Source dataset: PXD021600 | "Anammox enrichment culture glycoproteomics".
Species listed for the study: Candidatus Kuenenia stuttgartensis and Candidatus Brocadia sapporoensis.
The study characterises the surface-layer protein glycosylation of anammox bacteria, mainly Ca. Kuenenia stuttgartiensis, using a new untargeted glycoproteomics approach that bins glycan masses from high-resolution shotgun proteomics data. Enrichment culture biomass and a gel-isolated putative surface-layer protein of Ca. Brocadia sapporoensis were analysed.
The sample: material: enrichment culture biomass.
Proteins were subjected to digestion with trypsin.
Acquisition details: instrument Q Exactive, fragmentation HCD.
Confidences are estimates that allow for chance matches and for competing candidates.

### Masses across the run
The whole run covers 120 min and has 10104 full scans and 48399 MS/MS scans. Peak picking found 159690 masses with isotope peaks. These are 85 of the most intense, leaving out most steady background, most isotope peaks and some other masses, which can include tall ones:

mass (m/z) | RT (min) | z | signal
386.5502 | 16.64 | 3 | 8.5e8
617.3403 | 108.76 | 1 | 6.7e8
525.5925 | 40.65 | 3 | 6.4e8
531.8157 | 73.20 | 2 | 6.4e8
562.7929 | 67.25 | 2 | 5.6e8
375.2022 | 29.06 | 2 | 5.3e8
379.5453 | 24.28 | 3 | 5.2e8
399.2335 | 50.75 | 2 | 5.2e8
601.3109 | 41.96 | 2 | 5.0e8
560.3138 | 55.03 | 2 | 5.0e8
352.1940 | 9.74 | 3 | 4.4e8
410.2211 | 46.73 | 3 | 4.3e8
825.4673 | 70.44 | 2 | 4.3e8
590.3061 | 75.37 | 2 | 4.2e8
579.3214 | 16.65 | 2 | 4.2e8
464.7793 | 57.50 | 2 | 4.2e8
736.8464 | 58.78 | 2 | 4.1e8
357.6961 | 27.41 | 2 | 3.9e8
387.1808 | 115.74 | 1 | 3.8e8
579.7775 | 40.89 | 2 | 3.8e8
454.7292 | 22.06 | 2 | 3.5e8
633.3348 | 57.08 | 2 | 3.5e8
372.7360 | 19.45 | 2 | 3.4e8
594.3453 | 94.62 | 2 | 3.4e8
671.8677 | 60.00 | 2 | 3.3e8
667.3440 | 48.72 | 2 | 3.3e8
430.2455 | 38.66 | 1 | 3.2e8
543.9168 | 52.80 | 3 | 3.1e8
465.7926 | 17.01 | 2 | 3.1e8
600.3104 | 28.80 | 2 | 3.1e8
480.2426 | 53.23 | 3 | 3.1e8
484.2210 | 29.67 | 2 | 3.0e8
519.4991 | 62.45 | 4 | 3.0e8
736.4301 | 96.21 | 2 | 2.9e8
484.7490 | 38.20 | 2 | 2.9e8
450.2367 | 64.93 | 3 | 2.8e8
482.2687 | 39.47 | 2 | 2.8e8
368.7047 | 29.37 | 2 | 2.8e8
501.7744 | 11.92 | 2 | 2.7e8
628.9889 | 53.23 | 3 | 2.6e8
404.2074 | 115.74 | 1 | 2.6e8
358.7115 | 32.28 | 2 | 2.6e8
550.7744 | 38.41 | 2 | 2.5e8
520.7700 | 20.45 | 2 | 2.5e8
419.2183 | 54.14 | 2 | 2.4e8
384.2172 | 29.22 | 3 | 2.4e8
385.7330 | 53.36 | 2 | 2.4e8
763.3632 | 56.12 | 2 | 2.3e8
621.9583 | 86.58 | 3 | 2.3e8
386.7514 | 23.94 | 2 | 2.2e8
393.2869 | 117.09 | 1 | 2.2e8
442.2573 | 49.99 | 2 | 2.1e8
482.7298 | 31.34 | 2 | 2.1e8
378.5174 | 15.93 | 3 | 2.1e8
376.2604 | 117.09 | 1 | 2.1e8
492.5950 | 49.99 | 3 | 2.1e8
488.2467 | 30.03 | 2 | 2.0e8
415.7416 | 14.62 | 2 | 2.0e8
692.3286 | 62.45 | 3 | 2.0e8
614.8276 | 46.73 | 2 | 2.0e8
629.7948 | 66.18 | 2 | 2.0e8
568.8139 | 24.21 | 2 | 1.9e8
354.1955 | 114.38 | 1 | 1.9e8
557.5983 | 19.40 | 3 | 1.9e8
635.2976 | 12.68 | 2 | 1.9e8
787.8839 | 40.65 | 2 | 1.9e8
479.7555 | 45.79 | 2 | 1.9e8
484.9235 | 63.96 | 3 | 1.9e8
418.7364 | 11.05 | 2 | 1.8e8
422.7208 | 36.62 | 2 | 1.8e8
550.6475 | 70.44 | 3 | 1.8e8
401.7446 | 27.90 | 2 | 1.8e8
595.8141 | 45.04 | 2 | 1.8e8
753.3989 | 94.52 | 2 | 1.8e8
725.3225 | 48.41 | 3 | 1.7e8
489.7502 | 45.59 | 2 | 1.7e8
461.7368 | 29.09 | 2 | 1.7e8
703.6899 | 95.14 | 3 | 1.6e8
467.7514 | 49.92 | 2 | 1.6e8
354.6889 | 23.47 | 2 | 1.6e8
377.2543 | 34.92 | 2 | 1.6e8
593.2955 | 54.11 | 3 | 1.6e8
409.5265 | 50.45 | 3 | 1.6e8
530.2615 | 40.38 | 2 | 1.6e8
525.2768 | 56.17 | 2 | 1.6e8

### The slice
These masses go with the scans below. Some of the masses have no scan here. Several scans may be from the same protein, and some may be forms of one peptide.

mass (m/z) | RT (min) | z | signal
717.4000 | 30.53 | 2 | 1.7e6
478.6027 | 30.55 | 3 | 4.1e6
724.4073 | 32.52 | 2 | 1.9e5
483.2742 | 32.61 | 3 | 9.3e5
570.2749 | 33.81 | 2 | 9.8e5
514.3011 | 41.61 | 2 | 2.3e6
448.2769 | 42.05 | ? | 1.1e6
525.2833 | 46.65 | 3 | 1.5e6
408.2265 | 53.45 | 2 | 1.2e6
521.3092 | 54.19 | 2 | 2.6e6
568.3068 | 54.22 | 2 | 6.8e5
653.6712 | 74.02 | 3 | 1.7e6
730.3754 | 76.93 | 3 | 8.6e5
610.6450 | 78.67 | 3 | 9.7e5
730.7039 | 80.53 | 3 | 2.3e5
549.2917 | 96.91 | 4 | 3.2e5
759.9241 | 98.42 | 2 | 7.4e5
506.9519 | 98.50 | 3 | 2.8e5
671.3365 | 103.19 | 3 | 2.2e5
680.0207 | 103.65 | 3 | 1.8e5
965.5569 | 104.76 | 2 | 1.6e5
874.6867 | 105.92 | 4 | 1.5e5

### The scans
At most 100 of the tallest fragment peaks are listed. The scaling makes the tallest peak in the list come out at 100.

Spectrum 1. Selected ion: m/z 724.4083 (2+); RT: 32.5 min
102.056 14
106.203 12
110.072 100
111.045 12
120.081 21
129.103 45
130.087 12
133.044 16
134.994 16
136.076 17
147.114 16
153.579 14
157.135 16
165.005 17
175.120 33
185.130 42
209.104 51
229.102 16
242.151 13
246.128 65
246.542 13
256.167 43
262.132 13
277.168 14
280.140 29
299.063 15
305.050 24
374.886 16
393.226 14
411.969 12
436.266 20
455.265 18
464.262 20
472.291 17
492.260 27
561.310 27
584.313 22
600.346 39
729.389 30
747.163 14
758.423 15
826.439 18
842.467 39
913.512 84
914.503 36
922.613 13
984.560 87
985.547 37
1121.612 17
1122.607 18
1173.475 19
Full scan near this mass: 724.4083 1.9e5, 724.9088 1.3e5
Peak identities: 102.06 = immonium E, 110.07 = immonium H, 157.14 = a2+, 185.13 = b2+, 209.10 = internal AH, 256.17 = b3+, 280.14 = internal AAH, 393.23 = internal HAAL, 436.27 = a5+, 455.27 = y4-NH3+, 464.26 = b5+, 472.29 = y4+, 561.31 = y10++, 600.35 = y5+, 729.39 = y6+, 842.47 = y7+, 913.51 = y8+, 984.56 = y9+, 1121.61 = y10+, 1122.61 = y10+ isotope
Suggested sequence: LAAAHAALEQPVSR(me) 0.30; else something else 0.70
Protein: Pyruvate, phosphate dikinase (ppsA, Q1Q177, Kuenenia stuttgartiensis), if the peptide is right

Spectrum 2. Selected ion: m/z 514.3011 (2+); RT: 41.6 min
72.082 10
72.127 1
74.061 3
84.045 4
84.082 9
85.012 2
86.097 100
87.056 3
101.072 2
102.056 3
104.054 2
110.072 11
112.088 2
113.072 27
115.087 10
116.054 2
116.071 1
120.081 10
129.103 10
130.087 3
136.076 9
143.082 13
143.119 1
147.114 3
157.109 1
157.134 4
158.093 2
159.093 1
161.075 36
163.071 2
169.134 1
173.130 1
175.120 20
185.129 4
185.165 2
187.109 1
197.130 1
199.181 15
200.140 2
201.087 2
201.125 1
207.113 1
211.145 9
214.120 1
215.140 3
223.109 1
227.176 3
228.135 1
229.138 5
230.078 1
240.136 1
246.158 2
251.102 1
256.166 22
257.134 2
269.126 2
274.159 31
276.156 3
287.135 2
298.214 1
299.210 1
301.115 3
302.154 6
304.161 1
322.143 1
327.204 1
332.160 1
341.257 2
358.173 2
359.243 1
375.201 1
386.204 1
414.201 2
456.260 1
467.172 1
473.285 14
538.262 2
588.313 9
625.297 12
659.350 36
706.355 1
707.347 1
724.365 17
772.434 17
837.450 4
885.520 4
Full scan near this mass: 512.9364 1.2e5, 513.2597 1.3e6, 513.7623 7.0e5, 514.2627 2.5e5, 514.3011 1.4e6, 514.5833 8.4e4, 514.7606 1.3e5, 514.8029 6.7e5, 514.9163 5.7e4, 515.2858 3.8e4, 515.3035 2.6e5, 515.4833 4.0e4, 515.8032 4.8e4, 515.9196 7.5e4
Peak identities: 86.10 = immonium L/I, 87.06 = immonium N, 112.09 = immonium R-NH3, 115.09 = a2+, 143.08 = b2+, 157.11 = y1-H2O+, 157.13 = internal AL-CO, 158.09 = y1-NH3+, 175.12 = y1+, 185.13 = internal AL, 199.18 = internal LI-CO, 200.14 = internal NI-CO, 227.18 = internal LI, 228.14 = internal NI, 230.08 = internal DN, 246.16 = y2+, 256.17 = b3+, 298.21 = internal ALI, 301.12 = internal ADN, 359.24 = y3+, 414.20 = internal IADN, 456.26 = y4-NH3+, 473.29 = y4+, 588.31 = y5+, 659.35 = y6+, 772.43 = y7+, 885.52 = y8+
Suggested sequence: AALIADNIAR 0.99
Protein: Pyruvate, phosphate dikinase (ppsA, Q1Q177, Kuenenia stuttgartiensis)

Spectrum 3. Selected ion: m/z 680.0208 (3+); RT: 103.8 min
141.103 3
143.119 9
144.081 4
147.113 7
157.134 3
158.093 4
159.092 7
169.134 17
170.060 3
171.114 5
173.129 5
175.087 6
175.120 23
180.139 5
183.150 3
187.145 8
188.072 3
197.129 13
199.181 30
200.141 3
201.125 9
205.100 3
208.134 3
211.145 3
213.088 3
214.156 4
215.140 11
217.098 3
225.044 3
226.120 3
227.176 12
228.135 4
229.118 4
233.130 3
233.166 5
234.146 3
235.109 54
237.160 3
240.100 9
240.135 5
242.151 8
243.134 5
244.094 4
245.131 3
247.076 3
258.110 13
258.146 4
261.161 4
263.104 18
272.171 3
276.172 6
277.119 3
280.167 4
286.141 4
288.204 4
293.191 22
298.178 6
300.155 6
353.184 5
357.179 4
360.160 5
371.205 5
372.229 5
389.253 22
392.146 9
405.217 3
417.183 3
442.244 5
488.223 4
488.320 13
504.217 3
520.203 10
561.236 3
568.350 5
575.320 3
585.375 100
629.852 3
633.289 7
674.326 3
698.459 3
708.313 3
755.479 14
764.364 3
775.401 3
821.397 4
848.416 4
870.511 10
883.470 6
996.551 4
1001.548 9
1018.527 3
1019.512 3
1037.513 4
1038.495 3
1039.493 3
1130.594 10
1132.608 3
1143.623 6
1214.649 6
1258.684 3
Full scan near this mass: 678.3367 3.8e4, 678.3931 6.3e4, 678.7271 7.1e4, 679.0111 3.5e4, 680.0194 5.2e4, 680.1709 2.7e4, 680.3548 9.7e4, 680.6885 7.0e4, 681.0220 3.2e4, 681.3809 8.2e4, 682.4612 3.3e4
Peak identities: 143.12 = internal GL-CO, 158.09 = y1-NH3+, 169.13 = internal PV-CO, 171.11 = internal GL, 173.13 = internal VT-CO, 175.12 = y1+, 183.15 = internal LP-CO, 187.15 = internal TI-CO, 197.13 = internal PV, 201.13 = internal VT, 211.15 = internal LP, 214.16 = internal QI-CO, 215.14 = internal TI, 233.17 = internal IF-CO, 235.11 = a2+, 240.10 = internal EQ-H2O, 240.14 = internal KE-H2O, 242.15 = internal QI, 247.08 = internal MD, 258.11 = internal EQ, 258.15 = internal KE, 261.16 = internal IF, 263.10 = b2+, 276.17 = internal FK, 277.12 = internal FE, 280.17 = internal PVT-H2O, 286.14 = internal DGL, 288.20 = y2+, 293.19 = y5++, 298.18 = internal PVT, 372.23 = y3-NH3+, 389.25 = y3+, 392.15 = b3+, 405.22 = internal FKE, 417.18 = internal MDGL, 488.32 = y4+, 504.22 = internal KEMD, 520.20 = b4+, 568.35 = y5-NH3+, 585.38 = y5+, 629.85 = y11++, 633.29 = b5+, 698.46 = y6+, 755.48 = y7+, 870.51 = y8+, 1001.55 = y9+, 1037.51 = b8+, 1130.59 = y10+, 1258.68 = y11+
Suggested sequence: DFEQIFKEMDGLPVTIR 0.99
Protein: Pyruvate, phosphate dikinase (ppsA, Q1Q177, Kuenenia stuttgartiensis)

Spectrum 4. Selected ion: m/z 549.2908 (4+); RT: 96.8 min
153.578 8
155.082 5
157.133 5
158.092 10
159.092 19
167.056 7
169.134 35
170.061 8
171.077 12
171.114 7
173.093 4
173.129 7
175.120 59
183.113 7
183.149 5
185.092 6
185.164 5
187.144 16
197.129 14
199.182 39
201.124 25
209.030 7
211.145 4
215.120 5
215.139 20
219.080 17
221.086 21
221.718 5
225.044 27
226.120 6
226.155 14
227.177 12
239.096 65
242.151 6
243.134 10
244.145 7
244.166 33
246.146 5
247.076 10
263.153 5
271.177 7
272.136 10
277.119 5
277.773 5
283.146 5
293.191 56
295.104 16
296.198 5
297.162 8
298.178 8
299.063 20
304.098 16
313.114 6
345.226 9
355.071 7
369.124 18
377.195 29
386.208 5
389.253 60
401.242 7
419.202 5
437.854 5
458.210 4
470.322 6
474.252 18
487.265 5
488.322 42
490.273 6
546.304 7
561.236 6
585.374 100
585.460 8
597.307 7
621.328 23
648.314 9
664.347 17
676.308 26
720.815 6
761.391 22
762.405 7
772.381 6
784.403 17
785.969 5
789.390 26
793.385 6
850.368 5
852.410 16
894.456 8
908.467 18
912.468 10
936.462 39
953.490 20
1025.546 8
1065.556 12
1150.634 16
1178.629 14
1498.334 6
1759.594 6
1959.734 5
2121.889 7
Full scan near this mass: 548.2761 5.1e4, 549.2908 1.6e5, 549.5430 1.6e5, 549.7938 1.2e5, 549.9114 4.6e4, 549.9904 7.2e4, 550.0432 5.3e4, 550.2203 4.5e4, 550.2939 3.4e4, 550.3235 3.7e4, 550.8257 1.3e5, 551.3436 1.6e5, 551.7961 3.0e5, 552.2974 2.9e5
Compared with scan 3, this peptide measures about 156.09 Da heavier. The peaks in common include scan 3's y1+, y3+, y4+, y5+ and y5++. Shifted by that mass: that scan's b2+ to 419.20 (b3+ here), b4+ to 676.31 (b5+ here), b5+ to 789.39 (b6+ here).
Peak identities: 158.09 = y1-NH3+, 175.12 = y1+, 244.15 = a2+, 271.18 = y2-NH3+, 272.14 = b2+, 293.19 = y5++, 298.18 = internal PVT, 304.10 = internal MDG, 389.25 = y3+, 419.20 = b3+, 488.32 = y4+, 585.37 = y5+, 597.31 = b9++, 621.33 = y11-NH3++, 648.31 = a5+, 676.31 = b5+, 789.39 = b6+, 894.46 = b15-H2O++, 908.47 = a7+, 936.46 = b7+, 953.49 = y16-NH3++
Suggested sequence: RDFEQIFKEMDGLPVTIR 0.99
Protein: Pyruvate, phosphate dikinase (ppsA, Q1Q177, Kuenenia stuttgartiensis)

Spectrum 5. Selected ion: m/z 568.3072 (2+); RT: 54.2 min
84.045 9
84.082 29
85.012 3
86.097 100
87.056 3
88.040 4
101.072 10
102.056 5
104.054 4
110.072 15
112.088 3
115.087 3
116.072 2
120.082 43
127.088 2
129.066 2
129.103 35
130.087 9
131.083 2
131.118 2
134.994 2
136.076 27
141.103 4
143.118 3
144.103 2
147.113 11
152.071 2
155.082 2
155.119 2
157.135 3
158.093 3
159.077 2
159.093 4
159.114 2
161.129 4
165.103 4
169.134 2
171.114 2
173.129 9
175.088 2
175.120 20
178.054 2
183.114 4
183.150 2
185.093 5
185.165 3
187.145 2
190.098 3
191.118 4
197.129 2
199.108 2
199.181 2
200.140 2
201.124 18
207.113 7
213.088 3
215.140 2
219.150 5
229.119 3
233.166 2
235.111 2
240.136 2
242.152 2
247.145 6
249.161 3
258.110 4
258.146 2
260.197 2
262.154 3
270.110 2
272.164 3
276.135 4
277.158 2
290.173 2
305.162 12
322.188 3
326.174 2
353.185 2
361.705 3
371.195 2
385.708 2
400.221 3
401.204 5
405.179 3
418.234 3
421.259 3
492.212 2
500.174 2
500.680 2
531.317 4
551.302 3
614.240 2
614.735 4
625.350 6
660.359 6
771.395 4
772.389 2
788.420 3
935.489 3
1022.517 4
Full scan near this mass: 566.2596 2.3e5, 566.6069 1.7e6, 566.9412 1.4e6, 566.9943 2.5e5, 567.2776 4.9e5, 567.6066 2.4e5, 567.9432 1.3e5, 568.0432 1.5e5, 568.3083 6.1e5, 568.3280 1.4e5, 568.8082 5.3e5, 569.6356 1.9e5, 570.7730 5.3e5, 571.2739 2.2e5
Peak identities: 84.05 = immonium E-H2O, 84.08 = immonium K-NH3, 86.10 = immonium L/I, 101.07 = immonium Q, 102.06 = immonium E, 120.08 = immonium F, 129.10 = y1-H2O+, 130.09 = y1-NH3+, 147.11 = y1+, 173.13 = a2+, 183.11 = b2-H2O+, 201.12 = b2+, 272.16 = y2-H2O+, 290.17 = y2+, 353.19 = internal QEI-H2O, 371.20 = internal QEI, 385.71 = y6-H2O++, 400.22 = y3-H2O+, 401.20 = y3-NH3+, 405.18 = internal FQE, 418.23 = y3+, 492.21 = internal SFQE, 531.32 = y4+, 660.36 = y5+, 771.40 = y6-NH3+, 788.42 = y6+, 935.49 = y7+, 1022.52 = y8+
Suggested sequence: ISFQEIQE(me)K 0.90
Protein: Pyruvate, phosphate dikinase (ppsA, Q1Q177, Kuenenia stuttgartiensis)

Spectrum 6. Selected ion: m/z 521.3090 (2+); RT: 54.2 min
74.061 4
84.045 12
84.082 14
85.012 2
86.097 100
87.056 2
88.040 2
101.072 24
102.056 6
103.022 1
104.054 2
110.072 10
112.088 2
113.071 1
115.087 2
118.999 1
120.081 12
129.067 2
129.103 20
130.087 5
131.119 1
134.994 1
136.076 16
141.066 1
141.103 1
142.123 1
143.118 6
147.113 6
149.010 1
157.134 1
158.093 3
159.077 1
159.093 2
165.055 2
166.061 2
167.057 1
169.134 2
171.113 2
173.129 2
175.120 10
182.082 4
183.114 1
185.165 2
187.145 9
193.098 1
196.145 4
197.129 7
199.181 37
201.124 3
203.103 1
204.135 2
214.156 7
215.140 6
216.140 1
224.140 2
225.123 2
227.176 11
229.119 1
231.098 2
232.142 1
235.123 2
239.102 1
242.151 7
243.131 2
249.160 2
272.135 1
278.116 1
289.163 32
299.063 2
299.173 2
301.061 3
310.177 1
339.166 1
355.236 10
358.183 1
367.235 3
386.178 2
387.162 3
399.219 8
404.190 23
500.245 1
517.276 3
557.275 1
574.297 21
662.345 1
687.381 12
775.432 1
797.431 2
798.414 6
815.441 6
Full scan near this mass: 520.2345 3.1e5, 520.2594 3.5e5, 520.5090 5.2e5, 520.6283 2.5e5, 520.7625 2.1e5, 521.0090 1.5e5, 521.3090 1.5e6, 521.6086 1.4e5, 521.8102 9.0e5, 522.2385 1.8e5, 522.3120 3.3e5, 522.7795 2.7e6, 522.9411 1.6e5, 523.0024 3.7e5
Peak identities: 84.05 = immonium Q-NH3, 86.10 = immonium L/I, 101.07 = immonium Q, 112.09 = immonium R-NH3, 143.12 = internal IG-CO, 158.09 = y1-NH3+, 171.11 = internal IG, 175.12 = y1+, 199.18 = a2+, 201.12 = internal IN(deam)-CO, 214.16 = internal IQ-CO, 227.18 = b2+, 229.12 = internal IN(deam), 232.14 = y2+, 242.15 = internal IQ, 272.14 = y3-NH3+, 289.16 = y3+, 299.17 = internal QIG, 355.24 = b3+, 386.18 = y4-H2O+, 387.16 = y4-NH3+, 404.19 = y4+, 500.25 = y5-NH3+, 517.28 = y5+, 557.28 = y6-NH3+, 574.30 = y6+, 687.38 = y7+, 798.41 = y8-NH3+, 815.44 = y8+
Suggested sequence: LIQIGIN(deam)GGR 0.99
Protein: Pyruvate, phosphate dikinase (ppsA, Q1Q177, Kuenenia stuttgartiensis)

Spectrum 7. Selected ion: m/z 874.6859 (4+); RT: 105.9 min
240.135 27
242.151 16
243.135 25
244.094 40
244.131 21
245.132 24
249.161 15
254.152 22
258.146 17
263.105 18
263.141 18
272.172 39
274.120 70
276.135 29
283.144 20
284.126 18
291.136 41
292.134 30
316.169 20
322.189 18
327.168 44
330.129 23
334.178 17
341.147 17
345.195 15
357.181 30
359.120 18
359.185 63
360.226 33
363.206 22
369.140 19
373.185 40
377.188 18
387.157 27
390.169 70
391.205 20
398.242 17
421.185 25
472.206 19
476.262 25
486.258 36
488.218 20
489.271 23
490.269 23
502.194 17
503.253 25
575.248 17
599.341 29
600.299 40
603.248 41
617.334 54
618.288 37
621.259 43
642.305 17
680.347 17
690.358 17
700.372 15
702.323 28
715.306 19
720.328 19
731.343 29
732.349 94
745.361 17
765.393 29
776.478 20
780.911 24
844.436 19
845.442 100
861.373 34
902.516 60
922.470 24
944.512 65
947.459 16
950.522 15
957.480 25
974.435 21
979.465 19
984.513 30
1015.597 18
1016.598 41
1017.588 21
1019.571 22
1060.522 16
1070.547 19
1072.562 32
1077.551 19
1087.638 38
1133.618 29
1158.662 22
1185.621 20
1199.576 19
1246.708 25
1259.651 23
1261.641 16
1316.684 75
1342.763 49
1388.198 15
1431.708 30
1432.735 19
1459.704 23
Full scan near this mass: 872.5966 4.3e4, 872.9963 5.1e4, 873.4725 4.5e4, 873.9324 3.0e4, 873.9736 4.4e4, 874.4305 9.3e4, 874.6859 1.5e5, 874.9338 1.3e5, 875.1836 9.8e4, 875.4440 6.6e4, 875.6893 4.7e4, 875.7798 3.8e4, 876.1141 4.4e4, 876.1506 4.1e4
Peak identities: 244.13 = internal VGS, 274.12 = internal GSF-H2O, 292.13 = internal GSF, 316.17 = internal SFV-H2O, 330.13 = b3+, 334.18 = internal SFV, 357.18 = internal NEI, 359.12 = internal DNE, 360.23 = y4+, 369.14 = b4-H2O+, 387.16 = b4+, 390.17 = internal PEY, 472.21 = internal IDNE, 486.26 = internal LEKD, 488.22 = internal DPFQ, 489.27 = y5+, 503.25 = internal PEYI, 600.30 = y6-NH3+, 603.25 = b6-H2O+, 617.33 = y6+, 621.26 = b6+, 700.37 = internal PFQVLD, 702.32 = b7-H2O+, 720.33 = b7+, 732.35 = y7+, 845.44 = y8+, 944.51 = y9+, 1070.55 = y19-H2O++, 1072.56 = y10+, 1316.68 = y12+, 1388.20 = y24++, 1431.71 = y13+
Suggested sequence: DDVGSFVPEYIDNEILEKDPFQVLDQEGVGK via the M+1 peak 0.90
Protein: Pyruvate, phosphate dikinase (ppsA, Q1Q177, Kuenenia stuttgartiensis)

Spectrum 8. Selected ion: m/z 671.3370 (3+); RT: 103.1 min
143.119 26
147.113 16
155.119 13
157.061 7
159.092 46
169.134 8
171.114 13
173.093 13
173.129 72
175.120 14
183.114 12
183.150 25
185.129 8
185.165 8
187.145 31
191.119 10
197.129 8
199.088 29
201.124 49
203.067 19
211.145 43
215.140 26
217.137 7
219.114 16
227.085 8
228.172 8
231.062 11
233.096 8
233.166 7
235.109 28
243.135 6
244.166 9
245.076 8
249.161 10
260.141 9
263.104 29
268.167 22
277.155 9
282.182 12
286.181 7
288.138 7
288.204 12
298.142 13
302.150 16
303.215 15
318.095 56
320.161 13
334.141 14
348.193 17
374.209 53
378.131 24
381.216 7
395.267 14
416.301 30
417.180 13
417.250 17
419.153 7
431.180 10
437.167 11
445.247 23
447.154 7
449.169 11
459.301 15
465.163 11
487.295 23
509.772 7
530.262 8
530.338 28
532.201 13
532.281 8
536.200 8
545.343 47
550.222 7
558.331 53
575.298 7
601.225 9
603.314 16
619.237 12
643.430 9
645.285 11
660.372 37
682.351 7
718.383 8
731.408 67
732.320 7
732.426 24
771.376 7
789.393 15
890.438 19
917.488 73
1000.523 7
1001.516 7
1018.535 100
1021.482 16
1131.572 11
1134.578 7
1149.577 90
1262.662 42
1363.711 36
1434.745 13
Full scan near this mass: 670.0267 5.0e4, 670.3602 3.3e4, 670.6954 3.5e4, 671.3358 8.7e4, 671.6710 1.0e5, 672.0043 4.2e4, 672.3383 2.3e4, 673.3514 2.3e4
Peak identities: 147.11 = y1+, 159.09 = immonium W, 173.09 = internal AT, 173.13 = a2+, 183.11 = b2-H2O+, 187.15 = internal TL-CO, 191.12 = internal FA-CO, 197.13 = internal TL-H2O, 201.12 = b2+, 203.07 = internal SD, 215.14 = internal TL, 219.11 = internal FA, 231.06 = internal DD, 233.10 = internal MT, 235.11 = internal DF-CO, 243.14 = internal EI, 245.08 = internal DE, 263.10 = internal DF, 298.14 = b3-H2O+, 302.15 = internal FAT-H2O, 303.22 = y2+, 318.10 = internal SDD, 320.16 = internal FAT, 334.14 = internal DFA, 378.13 = internal DDF, 416.30 = y3+, 431.18 = b4+, 449.17 = internal DDFA, 465.16 = internal SDDF, 509.77 = y8++, 545.34 = y4+, 575.30 = y9++, 660.37 = y5+, 731.41 = y6+, 732.32 = b7-H2O+, 917.49 = y7+, 1000.52 = y8-H2O+, 1001.52 = y8-NH3+, 1018.54 = y8+, 1131.57 = y9-H2O+, 1149.58 = y9+, 1262.66 = y10+, 1363.71 = y11+, 1434.75 = y12+
Suggested sequence: LSDDFATLMTWADEIRK 0.99
Protein: Pyruvate, phosphate dikinase (ppsA, Q1Q177, Kuenenia stuttgartiensis)

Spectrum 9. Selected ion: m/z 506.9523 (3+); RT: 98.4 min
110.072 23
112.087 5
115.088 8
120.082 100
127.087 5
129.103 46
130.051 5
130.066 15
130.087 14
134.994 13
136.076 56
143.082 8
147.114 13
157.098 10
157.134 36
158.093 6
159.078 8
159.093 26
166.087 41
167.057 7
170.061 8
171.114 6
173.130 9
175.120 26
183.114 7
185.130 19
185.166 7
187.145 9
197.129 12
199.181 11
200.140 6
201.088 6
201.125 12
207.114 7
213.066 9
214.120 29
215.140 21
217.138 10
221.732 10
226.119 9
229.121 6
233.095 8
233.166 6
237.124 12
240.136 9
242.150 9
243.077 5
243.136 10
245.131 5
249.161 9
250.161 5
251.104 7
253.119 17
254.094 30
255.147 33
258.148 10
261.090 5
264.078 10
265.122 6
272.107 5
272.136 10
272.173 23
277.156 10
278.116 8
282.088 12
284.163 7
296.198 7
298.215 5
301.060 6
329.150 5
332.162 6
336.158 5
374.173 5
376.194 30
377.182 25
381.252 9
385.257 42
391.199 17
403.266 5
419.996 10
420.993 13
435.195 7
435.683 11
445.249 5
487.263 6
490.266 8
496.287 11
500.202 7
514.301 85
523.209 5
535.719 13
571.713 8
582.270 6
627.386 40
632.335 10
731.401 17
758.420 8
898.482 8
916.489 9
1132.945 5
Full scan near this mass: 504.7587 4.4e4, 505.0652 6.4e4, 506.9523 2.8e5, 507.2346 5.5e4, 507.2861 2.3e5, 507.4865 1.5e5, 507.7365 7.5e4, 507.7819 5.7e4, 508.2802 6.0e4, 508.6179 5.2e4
Peak identities: 112.09 = immonium R-NH3, 136.08 = immonium Y, 158.09 = y1-NH3+, 175.12 = y1+, 214.12 = b2+, 255.15 = y2-NH3+, 272.17 = y2+, 374.17 = internal MIE, 377.18 = b3+, 385.26 = y3+, 391.20 = internal NYL, 487.26 = internal MIEL, 490.27 = b4+, 496.29 = y4-H2O+, 514.30 = y4+, 627.39 = y5+, 758.42 = y6+, 898.48 = y8-H2O+, 916.49 = y8+
Suggested sequence: VNYLIGTMIELPR 0.99
Protein: Pyruvate, phosphate dikinase (ppsA, Q1Q177, Kuenenia stuttgartiensis)

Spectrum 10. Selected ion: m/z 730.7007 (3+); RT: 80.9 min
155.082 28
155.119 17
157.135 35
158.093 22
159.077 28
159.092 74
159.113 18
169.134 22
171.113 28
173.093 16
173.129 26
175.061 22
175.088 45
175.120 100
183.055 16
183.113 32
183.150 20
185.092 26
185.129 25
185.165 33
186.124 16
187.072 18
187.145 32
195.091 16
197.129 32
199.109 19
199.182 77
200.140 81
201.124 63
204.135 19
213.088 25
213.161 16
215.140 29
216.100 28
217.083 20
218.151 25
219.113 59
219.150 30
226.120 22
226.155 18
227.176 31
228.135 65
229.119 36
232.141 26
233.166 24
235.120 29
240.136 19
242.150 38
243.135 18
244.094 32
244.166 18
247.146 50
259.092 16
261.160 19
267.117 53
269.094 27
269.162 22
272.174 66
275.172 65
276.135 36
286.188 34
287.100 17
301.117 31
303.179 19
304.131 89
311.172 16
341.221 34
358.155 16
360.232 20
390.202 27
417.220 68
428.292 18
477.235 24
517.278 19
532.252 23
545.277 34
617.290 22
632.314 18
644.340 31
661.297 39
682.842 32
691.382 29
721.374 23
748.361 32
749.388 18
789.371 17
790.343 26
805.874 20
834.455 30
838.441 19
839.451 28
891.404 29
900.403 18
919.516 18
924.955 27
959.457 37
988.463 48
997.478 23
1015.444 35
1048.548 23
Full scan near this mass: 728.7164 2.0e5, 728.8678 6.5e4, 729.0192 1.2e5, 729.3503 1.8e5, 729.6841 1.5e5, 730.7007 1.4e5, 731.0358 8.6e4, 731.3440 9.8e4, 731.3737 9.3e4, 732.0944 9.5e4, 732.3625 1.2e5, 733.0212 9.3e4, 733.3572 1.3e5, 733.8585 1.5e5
Peak identities: 158.09 = y1-NH3+, 175.12 = y1+, 199.18 = a2+, 227.18 = b2+, 303.18 = y2+, 417.22 = y3+, 532.25 = y4+, 661.30 = y5+, 790.34 = y6+, 924.96 = y15++, 1015.44 = y8+
Suggested sequence: LLDPPLHEFLPQEEN(deam)NQR 0.90; else LLDPPLHEFLPQEENN(deam)QR 0.10
These differ only in where the modification sits.
Protein: Pyruvate, phosphate dikinase (ppsA, Q1Q177, Kuenenia stuttgartiensis)

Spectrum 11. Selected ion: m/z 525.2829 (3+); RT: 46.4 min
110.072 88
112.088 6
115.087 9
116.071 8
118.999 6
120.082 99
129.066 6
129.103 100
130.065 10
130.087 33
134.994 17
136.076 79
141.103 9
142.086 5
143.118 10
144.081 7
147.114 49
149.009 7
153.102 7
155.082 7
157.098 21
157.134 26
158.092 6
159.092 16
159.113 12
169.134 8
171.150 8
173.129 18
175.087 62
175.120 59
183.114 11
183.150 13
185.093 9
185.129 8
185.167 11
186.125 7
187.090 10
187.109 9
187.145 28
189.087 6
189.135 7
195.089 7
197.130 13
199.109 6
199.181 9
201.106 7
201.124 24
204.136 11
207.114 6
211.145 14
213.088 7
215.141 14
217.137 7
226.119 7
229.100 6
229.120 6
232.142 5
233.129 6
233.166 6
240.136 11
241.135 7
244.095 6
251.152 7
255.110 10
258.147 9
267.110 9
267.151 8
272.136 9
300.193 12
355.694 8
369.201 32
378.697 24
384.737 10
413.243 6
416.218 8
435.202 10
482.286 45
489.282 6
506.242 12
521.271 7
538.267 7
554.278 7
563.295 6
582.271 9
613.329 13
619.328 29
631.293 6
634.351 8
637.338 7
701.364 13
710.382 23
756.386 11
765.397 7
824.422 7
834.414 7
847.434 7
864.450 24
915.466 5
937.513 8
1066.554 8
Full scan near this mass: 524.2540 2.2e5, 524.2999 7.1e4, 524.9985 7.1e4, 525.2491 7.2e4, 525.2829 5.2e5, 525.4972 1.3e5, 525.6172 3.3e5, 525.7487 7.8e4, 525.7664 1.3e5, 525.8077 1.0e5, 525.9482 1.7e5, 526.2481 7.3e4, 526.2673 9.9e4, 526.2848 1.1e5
Peak identities: 110.07 = immonium H, 112.09 = immonium R-NH3, 158.09 = y1-NH3+, 159.11 = a2+, 175.12 = y1+, 187.11 = b2+, 233.13 = y4-NH3++, 240.14 = b3-H2O+, 258.15 = b3+, 355.69 = y6++, 369.20 = y3+, 482.29 = y4+, 538.27 = b10-NH3++, 613.33 = y5+, 619.33 = b6-H2O+, 637.34 = b6+, 710.38 = y6+, 824.42 = y7+, 847.43 = b8-NH3+, 937.51 = y8+, 1066.55 = y9+
Suggested sequence: VSALHELNPMLGHR 0.99
Protein: Pyruvate, phosphate dikinase (ppsA, Q1Q177, Kuenenia stuttgartiensis)

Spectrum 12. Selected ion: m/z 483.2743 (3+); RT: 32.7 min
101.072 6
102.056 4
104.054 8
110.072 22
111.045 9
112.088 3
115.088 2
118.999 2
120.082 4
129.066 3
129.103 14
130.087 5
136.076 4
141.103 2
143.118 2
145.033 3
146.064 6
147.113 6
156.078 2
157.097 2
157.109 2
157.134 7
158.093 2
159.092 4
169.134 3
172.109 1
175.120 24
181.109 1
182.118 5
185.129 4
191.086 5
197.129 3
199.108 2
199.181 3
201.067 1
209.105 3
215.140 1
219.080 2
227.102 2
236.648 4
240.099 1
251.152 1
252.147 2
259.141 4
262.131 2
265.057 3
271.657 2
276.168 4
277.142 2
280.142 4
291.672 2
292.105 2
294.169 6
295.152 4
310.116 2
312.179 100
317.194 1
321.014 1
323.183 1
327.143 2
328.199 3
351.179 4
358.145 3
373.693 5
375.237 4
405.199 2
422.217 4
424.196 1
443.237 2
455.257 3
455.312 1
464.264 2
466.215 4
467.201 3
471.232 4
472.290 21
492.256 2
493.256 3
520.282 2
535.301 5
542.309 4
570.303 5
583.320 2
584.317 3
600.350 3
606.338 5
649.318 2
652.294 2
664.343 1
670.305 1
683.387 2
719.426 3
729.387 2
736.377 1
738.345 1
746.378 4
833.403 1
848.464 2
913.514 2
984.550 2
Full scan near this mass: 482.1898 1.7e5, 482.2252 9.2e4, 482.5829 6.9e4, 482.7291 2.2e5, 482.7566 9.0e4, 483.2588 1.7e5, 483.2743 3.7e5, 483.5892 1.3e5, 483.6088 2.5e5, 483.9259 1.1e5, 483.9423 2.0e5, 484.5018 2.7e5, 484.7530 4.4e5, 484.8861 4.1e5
Peak identities: 101.07 = immonium Q, 102.06 = immonium E, 110.07 = immonium H, 157.13 = a2+, 172.11 = y1-NH3+, 185.13 = b2+, 236.65 = y4++, 259.14 = y2-NH3+, 276.17 = y2+, 280.14 = internal AAH, 291.67 = y5-H2O++, 351.18 = internal AAAH, 375.24 = y3+, 464.26 = b5+, 472.29 = y4+, 535.30 = b6+, 583.32 = y5-NH3+, 600.35 = y5+, 606.34 = b7+, 719.43 = b8+, 729.39 = y6+, 848.46 = b9+, 913.51 = y8+, 984.55 = y9+
Suggested sequence: LAAAHAALEQPVSR(me) 0.45; else something else 0.55
Protein: Pyruvate, phosphate dikinase (ppsA, Q1Q177, Kuenenia stuttgartiensis), if the peptide is right

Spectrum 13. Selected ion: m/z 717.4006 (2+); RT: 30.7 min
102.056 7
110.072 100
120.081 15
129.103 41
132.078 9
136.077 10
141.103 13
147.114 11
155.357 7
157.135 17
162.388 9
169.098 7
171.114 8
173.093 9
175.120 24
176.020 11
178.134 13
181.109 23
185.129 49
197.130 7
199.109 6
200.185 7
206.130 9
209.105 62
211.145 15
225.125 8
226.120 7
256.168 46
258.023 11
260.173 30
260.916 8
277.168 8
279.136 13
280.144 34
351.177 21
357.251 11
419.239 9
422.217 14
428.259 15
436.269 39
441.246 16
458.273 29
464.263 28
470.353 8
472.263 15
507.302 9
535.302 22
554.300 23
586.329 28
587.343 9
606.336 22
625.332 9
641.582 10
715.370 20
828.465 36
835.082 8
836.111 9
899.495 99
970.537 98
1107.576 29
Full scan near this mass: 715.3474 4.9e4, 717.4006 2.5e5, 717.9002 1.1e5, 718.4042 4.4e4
Peak identities: 102.06 = immonium E, 110.07 = immonium H, 157.14 = a2+, 175.12 = y1+, 181.11 = internal AH-CO, 185.13 = b2+, 197.13 = internal PV, 209.11 = internal AH, 226.12 = internal QP, 256.17 = b3+, 351.18 = internal AAAH, 436.27 = a5+, 441.25 = y4-NH3+, 458.27 = y4+, 464.26 = b5+, 507.30 = a6+, 535.30 = b6+, 554.30 = y10++, 586.33 = y5+, 606.34 = b7+, 625.33 = y12++, 715.37 = y6+, 828.47 = y7+, 899.50 = y8+, 970.54 = y9+, 1107.58 = y10+
Suggested sequence: LAAAHAALEQPVSR 0.99
Protein: Pyruvate, phosphate dikinase (ppsA, Q1Q177, Kuenenia stuttgartiensis)

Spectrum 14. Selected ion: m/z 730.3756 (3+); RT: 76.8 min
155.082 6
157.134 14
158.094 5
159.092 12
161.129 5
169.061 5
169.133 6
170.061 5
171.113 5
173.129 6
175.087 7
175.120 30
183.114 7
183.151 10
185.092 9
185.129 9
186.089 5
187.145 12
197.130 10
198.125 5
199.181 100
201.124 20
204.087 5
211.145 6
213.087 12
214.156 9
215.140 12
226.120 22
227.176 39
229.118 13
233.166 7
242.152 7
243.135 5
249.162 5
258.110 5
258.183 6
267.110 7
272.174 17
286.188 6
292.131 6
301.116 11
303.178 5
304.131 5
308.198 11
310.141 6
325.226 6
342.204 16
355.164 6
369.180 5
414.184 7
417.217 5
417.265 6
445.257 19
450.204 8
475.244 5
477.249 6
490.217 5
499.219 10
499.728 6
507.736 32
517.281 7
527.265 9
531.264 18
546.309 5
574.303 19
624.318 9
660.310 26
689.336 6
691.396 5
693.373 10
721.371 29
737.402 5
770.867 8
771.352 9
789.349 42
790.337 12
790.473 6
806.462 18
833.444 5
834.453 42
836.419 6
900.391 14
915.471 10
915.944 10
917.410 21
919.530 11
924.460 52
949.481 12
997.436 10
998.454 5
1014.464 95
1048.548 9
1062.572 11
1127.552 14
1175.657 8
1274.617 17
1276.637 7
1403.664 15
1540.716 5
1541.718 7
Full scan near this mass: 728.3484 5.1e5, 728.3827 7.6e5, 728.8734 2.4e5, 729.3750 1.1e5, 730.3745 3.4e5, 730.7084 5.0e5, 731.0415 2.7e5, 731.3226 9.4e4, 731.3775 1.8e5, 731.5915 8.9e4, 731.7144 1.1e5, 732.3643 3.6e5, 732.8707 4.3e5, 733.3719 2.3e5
Against scan 10, this peptide measures about 0.98 Da lighter. Recurring here: scan 10's b2+, y1+, y2+ and y3+. Moved by the same mass, divided by the ion's charge: scan 10's y4+ to 531.26, y5+ to 660.31, y8+ to 1014.46, y15++ to 924.46.
Peak identities: 158.09 = y1-NH3+, 175.12 = y1+, 183.15 = internal PL-CO, 185.09 = internal DP-CO, 198.13 = internal PQ-CO, 199.18 = a2+, 201.12 = internal LD-CO, 211.15 = internal PL, 213.09 = internal DP, 226.12 = internal PQ, 227.18 = b2+, 229.12 = internal LD, 258.11 = internal QE, 267.11 = internal HE, 303.18 = y2+, 308.20 = internal PPL, 310.14 = internal DPP, 342.20 = b3+, 355.16 = internal PQE, 417.22 = y3+, 445.26 = internal PPLH, 450.20 = y7-H2O++, 477.25 = internal PLHE, 499.22 = y8-NH3++, 507.74 = y8++, 527.27 = internal LHEF, 531.26 = y4+, 574.30 = internal PPLHE, 624.32 = internal PLHEF, 660.31 = y5+, 721.37 = internal PPLHEF, 737.40 = internal PLHEFL, 770.87 = y12++, 789.35 = y6+, 900.39 = y7-NH3+, 915.94 = y15-NH3++, 917.41 = y7+, 924.46 = y15++, 997.44 = y8-NH3+, 1014.46 = y8+, 1062.57 = b9+, 1127.55 = y9+, 1175.66 = b10+, 1274.62 = y10+, 1403.66 = y11+, 1540.72 = y12+, 1541.72 = y12+ isotope
Suggested sequence: LLDPPLHEFLPQEENNQR 0.99
Protein: Pyruvate, phosphate dikinase (ppsA, Q1Q177, Kuenenia stuttgartiensis)

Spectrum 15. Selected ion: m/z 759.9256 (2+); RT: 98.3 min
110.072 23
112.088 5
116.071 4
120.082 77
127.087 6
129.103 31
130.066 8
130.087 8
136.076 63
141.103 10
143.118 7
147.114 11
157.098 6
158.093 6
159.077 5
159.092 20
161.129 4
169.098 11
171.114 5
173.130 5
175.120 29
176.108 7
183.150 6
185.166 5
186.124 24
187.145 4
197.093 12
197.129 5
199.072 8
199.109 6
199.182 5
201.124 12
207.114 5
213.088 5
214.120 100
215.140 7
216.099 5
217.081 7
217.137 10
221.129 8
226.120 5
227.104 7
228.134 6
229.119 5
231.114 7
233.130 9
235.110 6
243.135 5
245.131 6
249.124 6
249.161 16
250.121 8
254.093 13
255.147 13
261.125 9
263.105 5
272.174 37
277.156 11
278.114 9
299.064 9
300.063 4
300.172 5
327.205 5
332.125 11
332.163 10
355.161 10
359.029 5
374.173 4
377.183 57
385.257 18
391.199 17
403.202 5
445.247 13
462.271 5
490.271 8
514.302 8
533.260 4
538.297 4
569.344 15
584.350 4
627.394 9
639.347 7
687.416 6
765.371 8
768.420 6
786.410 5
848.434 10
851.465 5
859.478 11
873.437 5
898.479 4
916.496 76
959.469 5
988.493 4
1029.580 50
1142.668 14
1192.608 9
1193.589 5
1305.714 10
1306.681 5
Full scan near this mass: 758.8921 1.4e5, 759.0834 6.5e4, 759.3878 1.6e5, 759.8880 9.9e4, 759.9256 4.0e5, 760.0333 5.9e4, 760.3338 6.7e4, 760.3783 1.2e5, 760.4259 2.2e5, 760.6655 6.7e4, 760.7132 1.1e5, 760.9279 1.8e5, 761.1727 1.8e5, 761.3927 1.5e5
The same neutral mass as scan 9, at another charge and at about the same time. The peaks in common include that scan's b2+, b3+, b4+, y1+, y2+, y3+, y4+ and y8+.
Peak identities: 112.09 = immonium R-NH3, 136.08 = immonium Y, 143.12 = internal IG-CO, 158.09 = y1-NH3+, 159.08 = internal GT, 171.11 = internal IG, 175.12 = y1+, 186.12 = a2+, 197.09 = b2-NH3+, 214.12 = b2+, 215.14 = internal IE-CO, 217.14 = internal MI-CO, 243.14 = internal IE, 245.13 = internal MI, 249.16 = internal YL-CO, 250.12 = internal NY-CO, 255.15 = y2-NH3+, 272.17 = y2+, 277.16 = internal YL, 278.11 = internal NY, 374.17 = internal MIE, 377.18 = b3+, 385.26 = y3+, 391.20 = internal NYL, 403.20 = internal IGTM, 462.27 = a4+, 490.27 = b4+, 514.30 = y4+, 859.48 = y7+, 898.48 = y8-H2O+, 916.50 = y8+, 1029.58 = y9+, 1142.67 = y10+, 1305.71 = y11+
Suggested sequence: VNYLIGTMIELPR 0.99
Protein: Pyruvate, phosphate dikinase (ppsA, Q1Q177, Kuenenia stuttgartiensis)

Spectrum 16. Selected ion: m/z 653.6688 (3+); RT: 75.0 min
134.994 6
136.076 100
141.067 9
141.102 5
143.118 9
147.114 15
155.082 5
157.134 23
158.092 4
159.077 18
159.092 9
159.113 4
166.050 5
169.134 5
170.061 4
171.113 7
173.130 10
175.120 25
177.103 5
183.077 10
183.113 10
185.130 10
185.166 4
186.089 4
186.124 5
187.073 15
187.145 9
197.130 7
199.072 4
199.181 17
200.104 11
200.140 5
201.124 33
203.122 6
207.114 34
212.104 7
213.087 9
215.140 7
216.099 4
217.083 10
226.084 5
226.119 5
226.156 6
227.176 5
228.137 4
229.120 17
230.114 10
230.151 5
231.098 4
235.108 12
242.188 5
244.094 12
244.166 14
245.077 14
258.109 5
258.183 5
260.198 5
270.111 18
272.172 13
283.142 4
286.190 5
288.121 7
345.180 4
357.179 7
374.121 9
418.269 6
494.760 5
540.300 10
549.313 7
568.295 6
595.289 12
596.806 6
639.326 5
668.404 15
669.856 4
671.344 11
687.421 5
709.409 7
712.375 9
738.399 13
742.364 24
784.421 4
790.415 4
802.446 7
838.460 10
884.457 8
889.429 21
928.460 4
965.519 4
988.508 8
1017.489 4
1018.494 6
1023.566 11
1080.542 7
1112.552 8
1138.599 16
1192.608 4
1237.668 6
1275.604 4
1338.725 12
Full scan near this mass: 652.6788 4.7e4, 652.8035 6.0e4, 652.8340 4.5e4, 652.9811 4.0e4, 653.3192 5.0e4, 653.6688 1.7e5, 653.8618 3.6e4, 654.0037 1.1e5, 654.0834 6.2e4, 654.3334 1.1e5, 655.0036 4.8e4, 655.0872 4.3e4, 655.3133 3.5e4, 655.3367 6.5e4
Peak identities: 136.08 = immonium Y, 147.11 = y1+, 183.08 = b2-NH3+, 200.10 = b2+, 201.12 = y4-NH3++, 242.19 = y2-H2O+, 260.20 = y2+, 357.18 = internal NEI, 418.27 = y4+, 549.31 = y5+, 712.38 = y6+, 884.46 = y8+, 1112.55 = y10+, 1275.60 = y11+
Suggested sequence: AQNEIKYPMTAYMSALK 0.90
Protein: Pyruvate, phosphate dikinase (ppsA, Q1Q177, Kuenenia stuttgartiensis)
Likely co-fragmented peptide: DATQFFTSTMR (2+, m/z 652.80): 175.12 = y1+, 187.07 = b2+, 288.12 = b3+, 595.29 = y5+, 742.36 = y6+, 889.43 = y7+, 1017.49 = y8+

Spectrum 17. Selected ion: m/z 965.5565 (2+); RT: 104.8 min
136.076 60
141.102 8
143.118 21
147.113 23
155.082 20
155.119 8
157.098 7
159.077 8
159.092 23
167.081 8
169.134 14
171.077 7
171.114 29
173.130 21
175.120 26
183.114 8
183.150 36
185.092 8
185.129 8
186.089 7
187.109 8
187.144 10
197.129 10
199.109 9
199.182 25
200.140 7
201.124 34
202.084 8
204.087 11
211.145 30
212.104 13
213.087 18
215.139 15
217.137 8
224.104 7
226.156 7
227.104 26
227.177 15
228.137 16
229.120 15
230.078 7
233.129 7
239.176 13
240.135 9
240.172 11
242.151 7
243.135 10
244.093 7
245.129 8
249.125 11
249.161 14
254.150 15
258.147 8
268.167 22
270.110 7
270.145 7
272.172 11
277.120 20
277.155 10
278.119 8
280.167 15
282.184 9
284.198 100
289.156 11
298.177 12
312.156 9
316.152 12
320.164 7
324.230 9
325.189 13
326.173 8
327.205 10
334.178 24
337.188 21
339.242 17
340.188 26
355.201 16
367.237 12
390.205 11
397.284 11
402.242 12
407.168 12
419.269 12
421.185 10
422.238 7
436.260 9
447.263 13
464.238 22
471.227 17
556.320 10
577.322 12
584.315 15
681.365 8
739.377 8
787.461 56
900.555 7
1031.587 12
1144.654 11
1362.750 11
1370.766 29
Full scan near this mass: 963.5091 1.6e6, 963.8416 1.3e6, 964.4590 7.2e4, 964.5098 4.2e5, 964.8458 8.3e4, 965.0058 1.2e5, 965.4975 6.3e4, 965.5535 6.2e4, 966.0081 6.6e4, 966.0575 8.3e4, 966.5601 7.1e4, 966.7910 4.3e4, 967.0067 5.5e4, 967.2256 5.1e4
Peak identities: 136.08 = immonium Y, 143.12 = a2+, 147.11 = y1+, 171.11 = b2+, 258.15 = y2-H2O+, 284.20 = b3+, 324.23 = internal LPL, 340.19 = internal PEI, 397.28 = b4+, 464.24 = y4+, 471.23 = internal PEIM, 577.32 = y5+, 584.32 = internal PEIML, 681.37 = internal PEIMLP, 787.46 = y7+, 1031.59 = y9+, 1370.77 = y12+
Suggested sequence: GIIIYPEIMLPLISTEK 0.99
Protein: Pyruvate, phosphate dikinase (ppsA, Q1Q177, Kuenenia stuttgartiensis)

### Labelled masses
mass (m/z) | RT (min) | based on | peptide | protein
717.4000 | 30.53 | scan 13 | LAAAHAALEQPVSR | ppsA
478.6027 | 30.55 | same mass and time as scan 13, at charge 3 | LAAAHAALEQPVSR | ppsA
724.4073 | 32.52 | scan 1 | LAAAHAALEQPVSR(me) (only a guess) | ppsA, if the peptide is right
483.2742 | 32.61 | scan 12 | LAAAHAALEQPVSR(me) (only a guess) | ppsA, if the peptide is right
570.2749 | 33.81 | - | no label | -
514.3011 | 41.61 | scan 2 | AALIADNIAR | ppsA
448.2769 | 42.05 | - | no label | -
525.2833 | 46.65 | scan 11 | VSALHELNPMLGHR | ppsA
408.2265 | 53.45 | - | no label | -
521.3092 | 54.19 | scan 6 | LIQIGIN(deam)GGR | ppsA
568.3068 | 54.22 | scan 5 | ISFQEIQE(me)K | ppsA
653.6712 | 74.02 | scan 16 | AQNEIKYPMTAYMSALK | ppsA
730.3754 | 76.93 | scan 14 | LLDPPLHEFLPQEENNQR | ppsA
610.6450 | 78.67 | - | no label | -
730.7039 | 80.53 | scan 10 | LLDPPLHEFLPQEEN(deam)NQR (site uncertain) | ppsA
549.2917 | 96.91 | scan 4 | RDFEQIFKEMDGLPVTIR | ppsA
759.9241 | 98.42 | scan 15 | VNYLIGTMIELPR | ppsA
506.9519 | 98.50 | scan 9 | VNYLIGTMIELPR | ppsA
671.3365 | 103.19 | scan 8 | LSDDFATLMTWADEIRK | ppsA
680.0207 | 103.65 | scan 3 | DFEQIFKEMDGLPVTIR | ppsA
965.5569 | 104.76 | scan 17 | GIIIYPEIMLPLISTEK | ppsA
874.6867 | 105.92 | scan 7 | DDVGSFVPEYIDNEILEKDPFQVLDQEGVGK via the M+1 peak | ppsA

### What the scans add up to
- Scans 2, 3, 4, 5, 6, 7, 8, 9, 10, 11, 13, 14, 15, 16 and 17: 13 peptides of Pyruvate, phosphate dikinase (ppsA, Q1Q177, Kuenenia stuttgartiensis). These scans cover residues 519-535, 619-635, 643-678, 686-708, 738-754, 778-800, 822-862 and 906-919 of its 922 residues. Scans 1 and 12 may belong here too.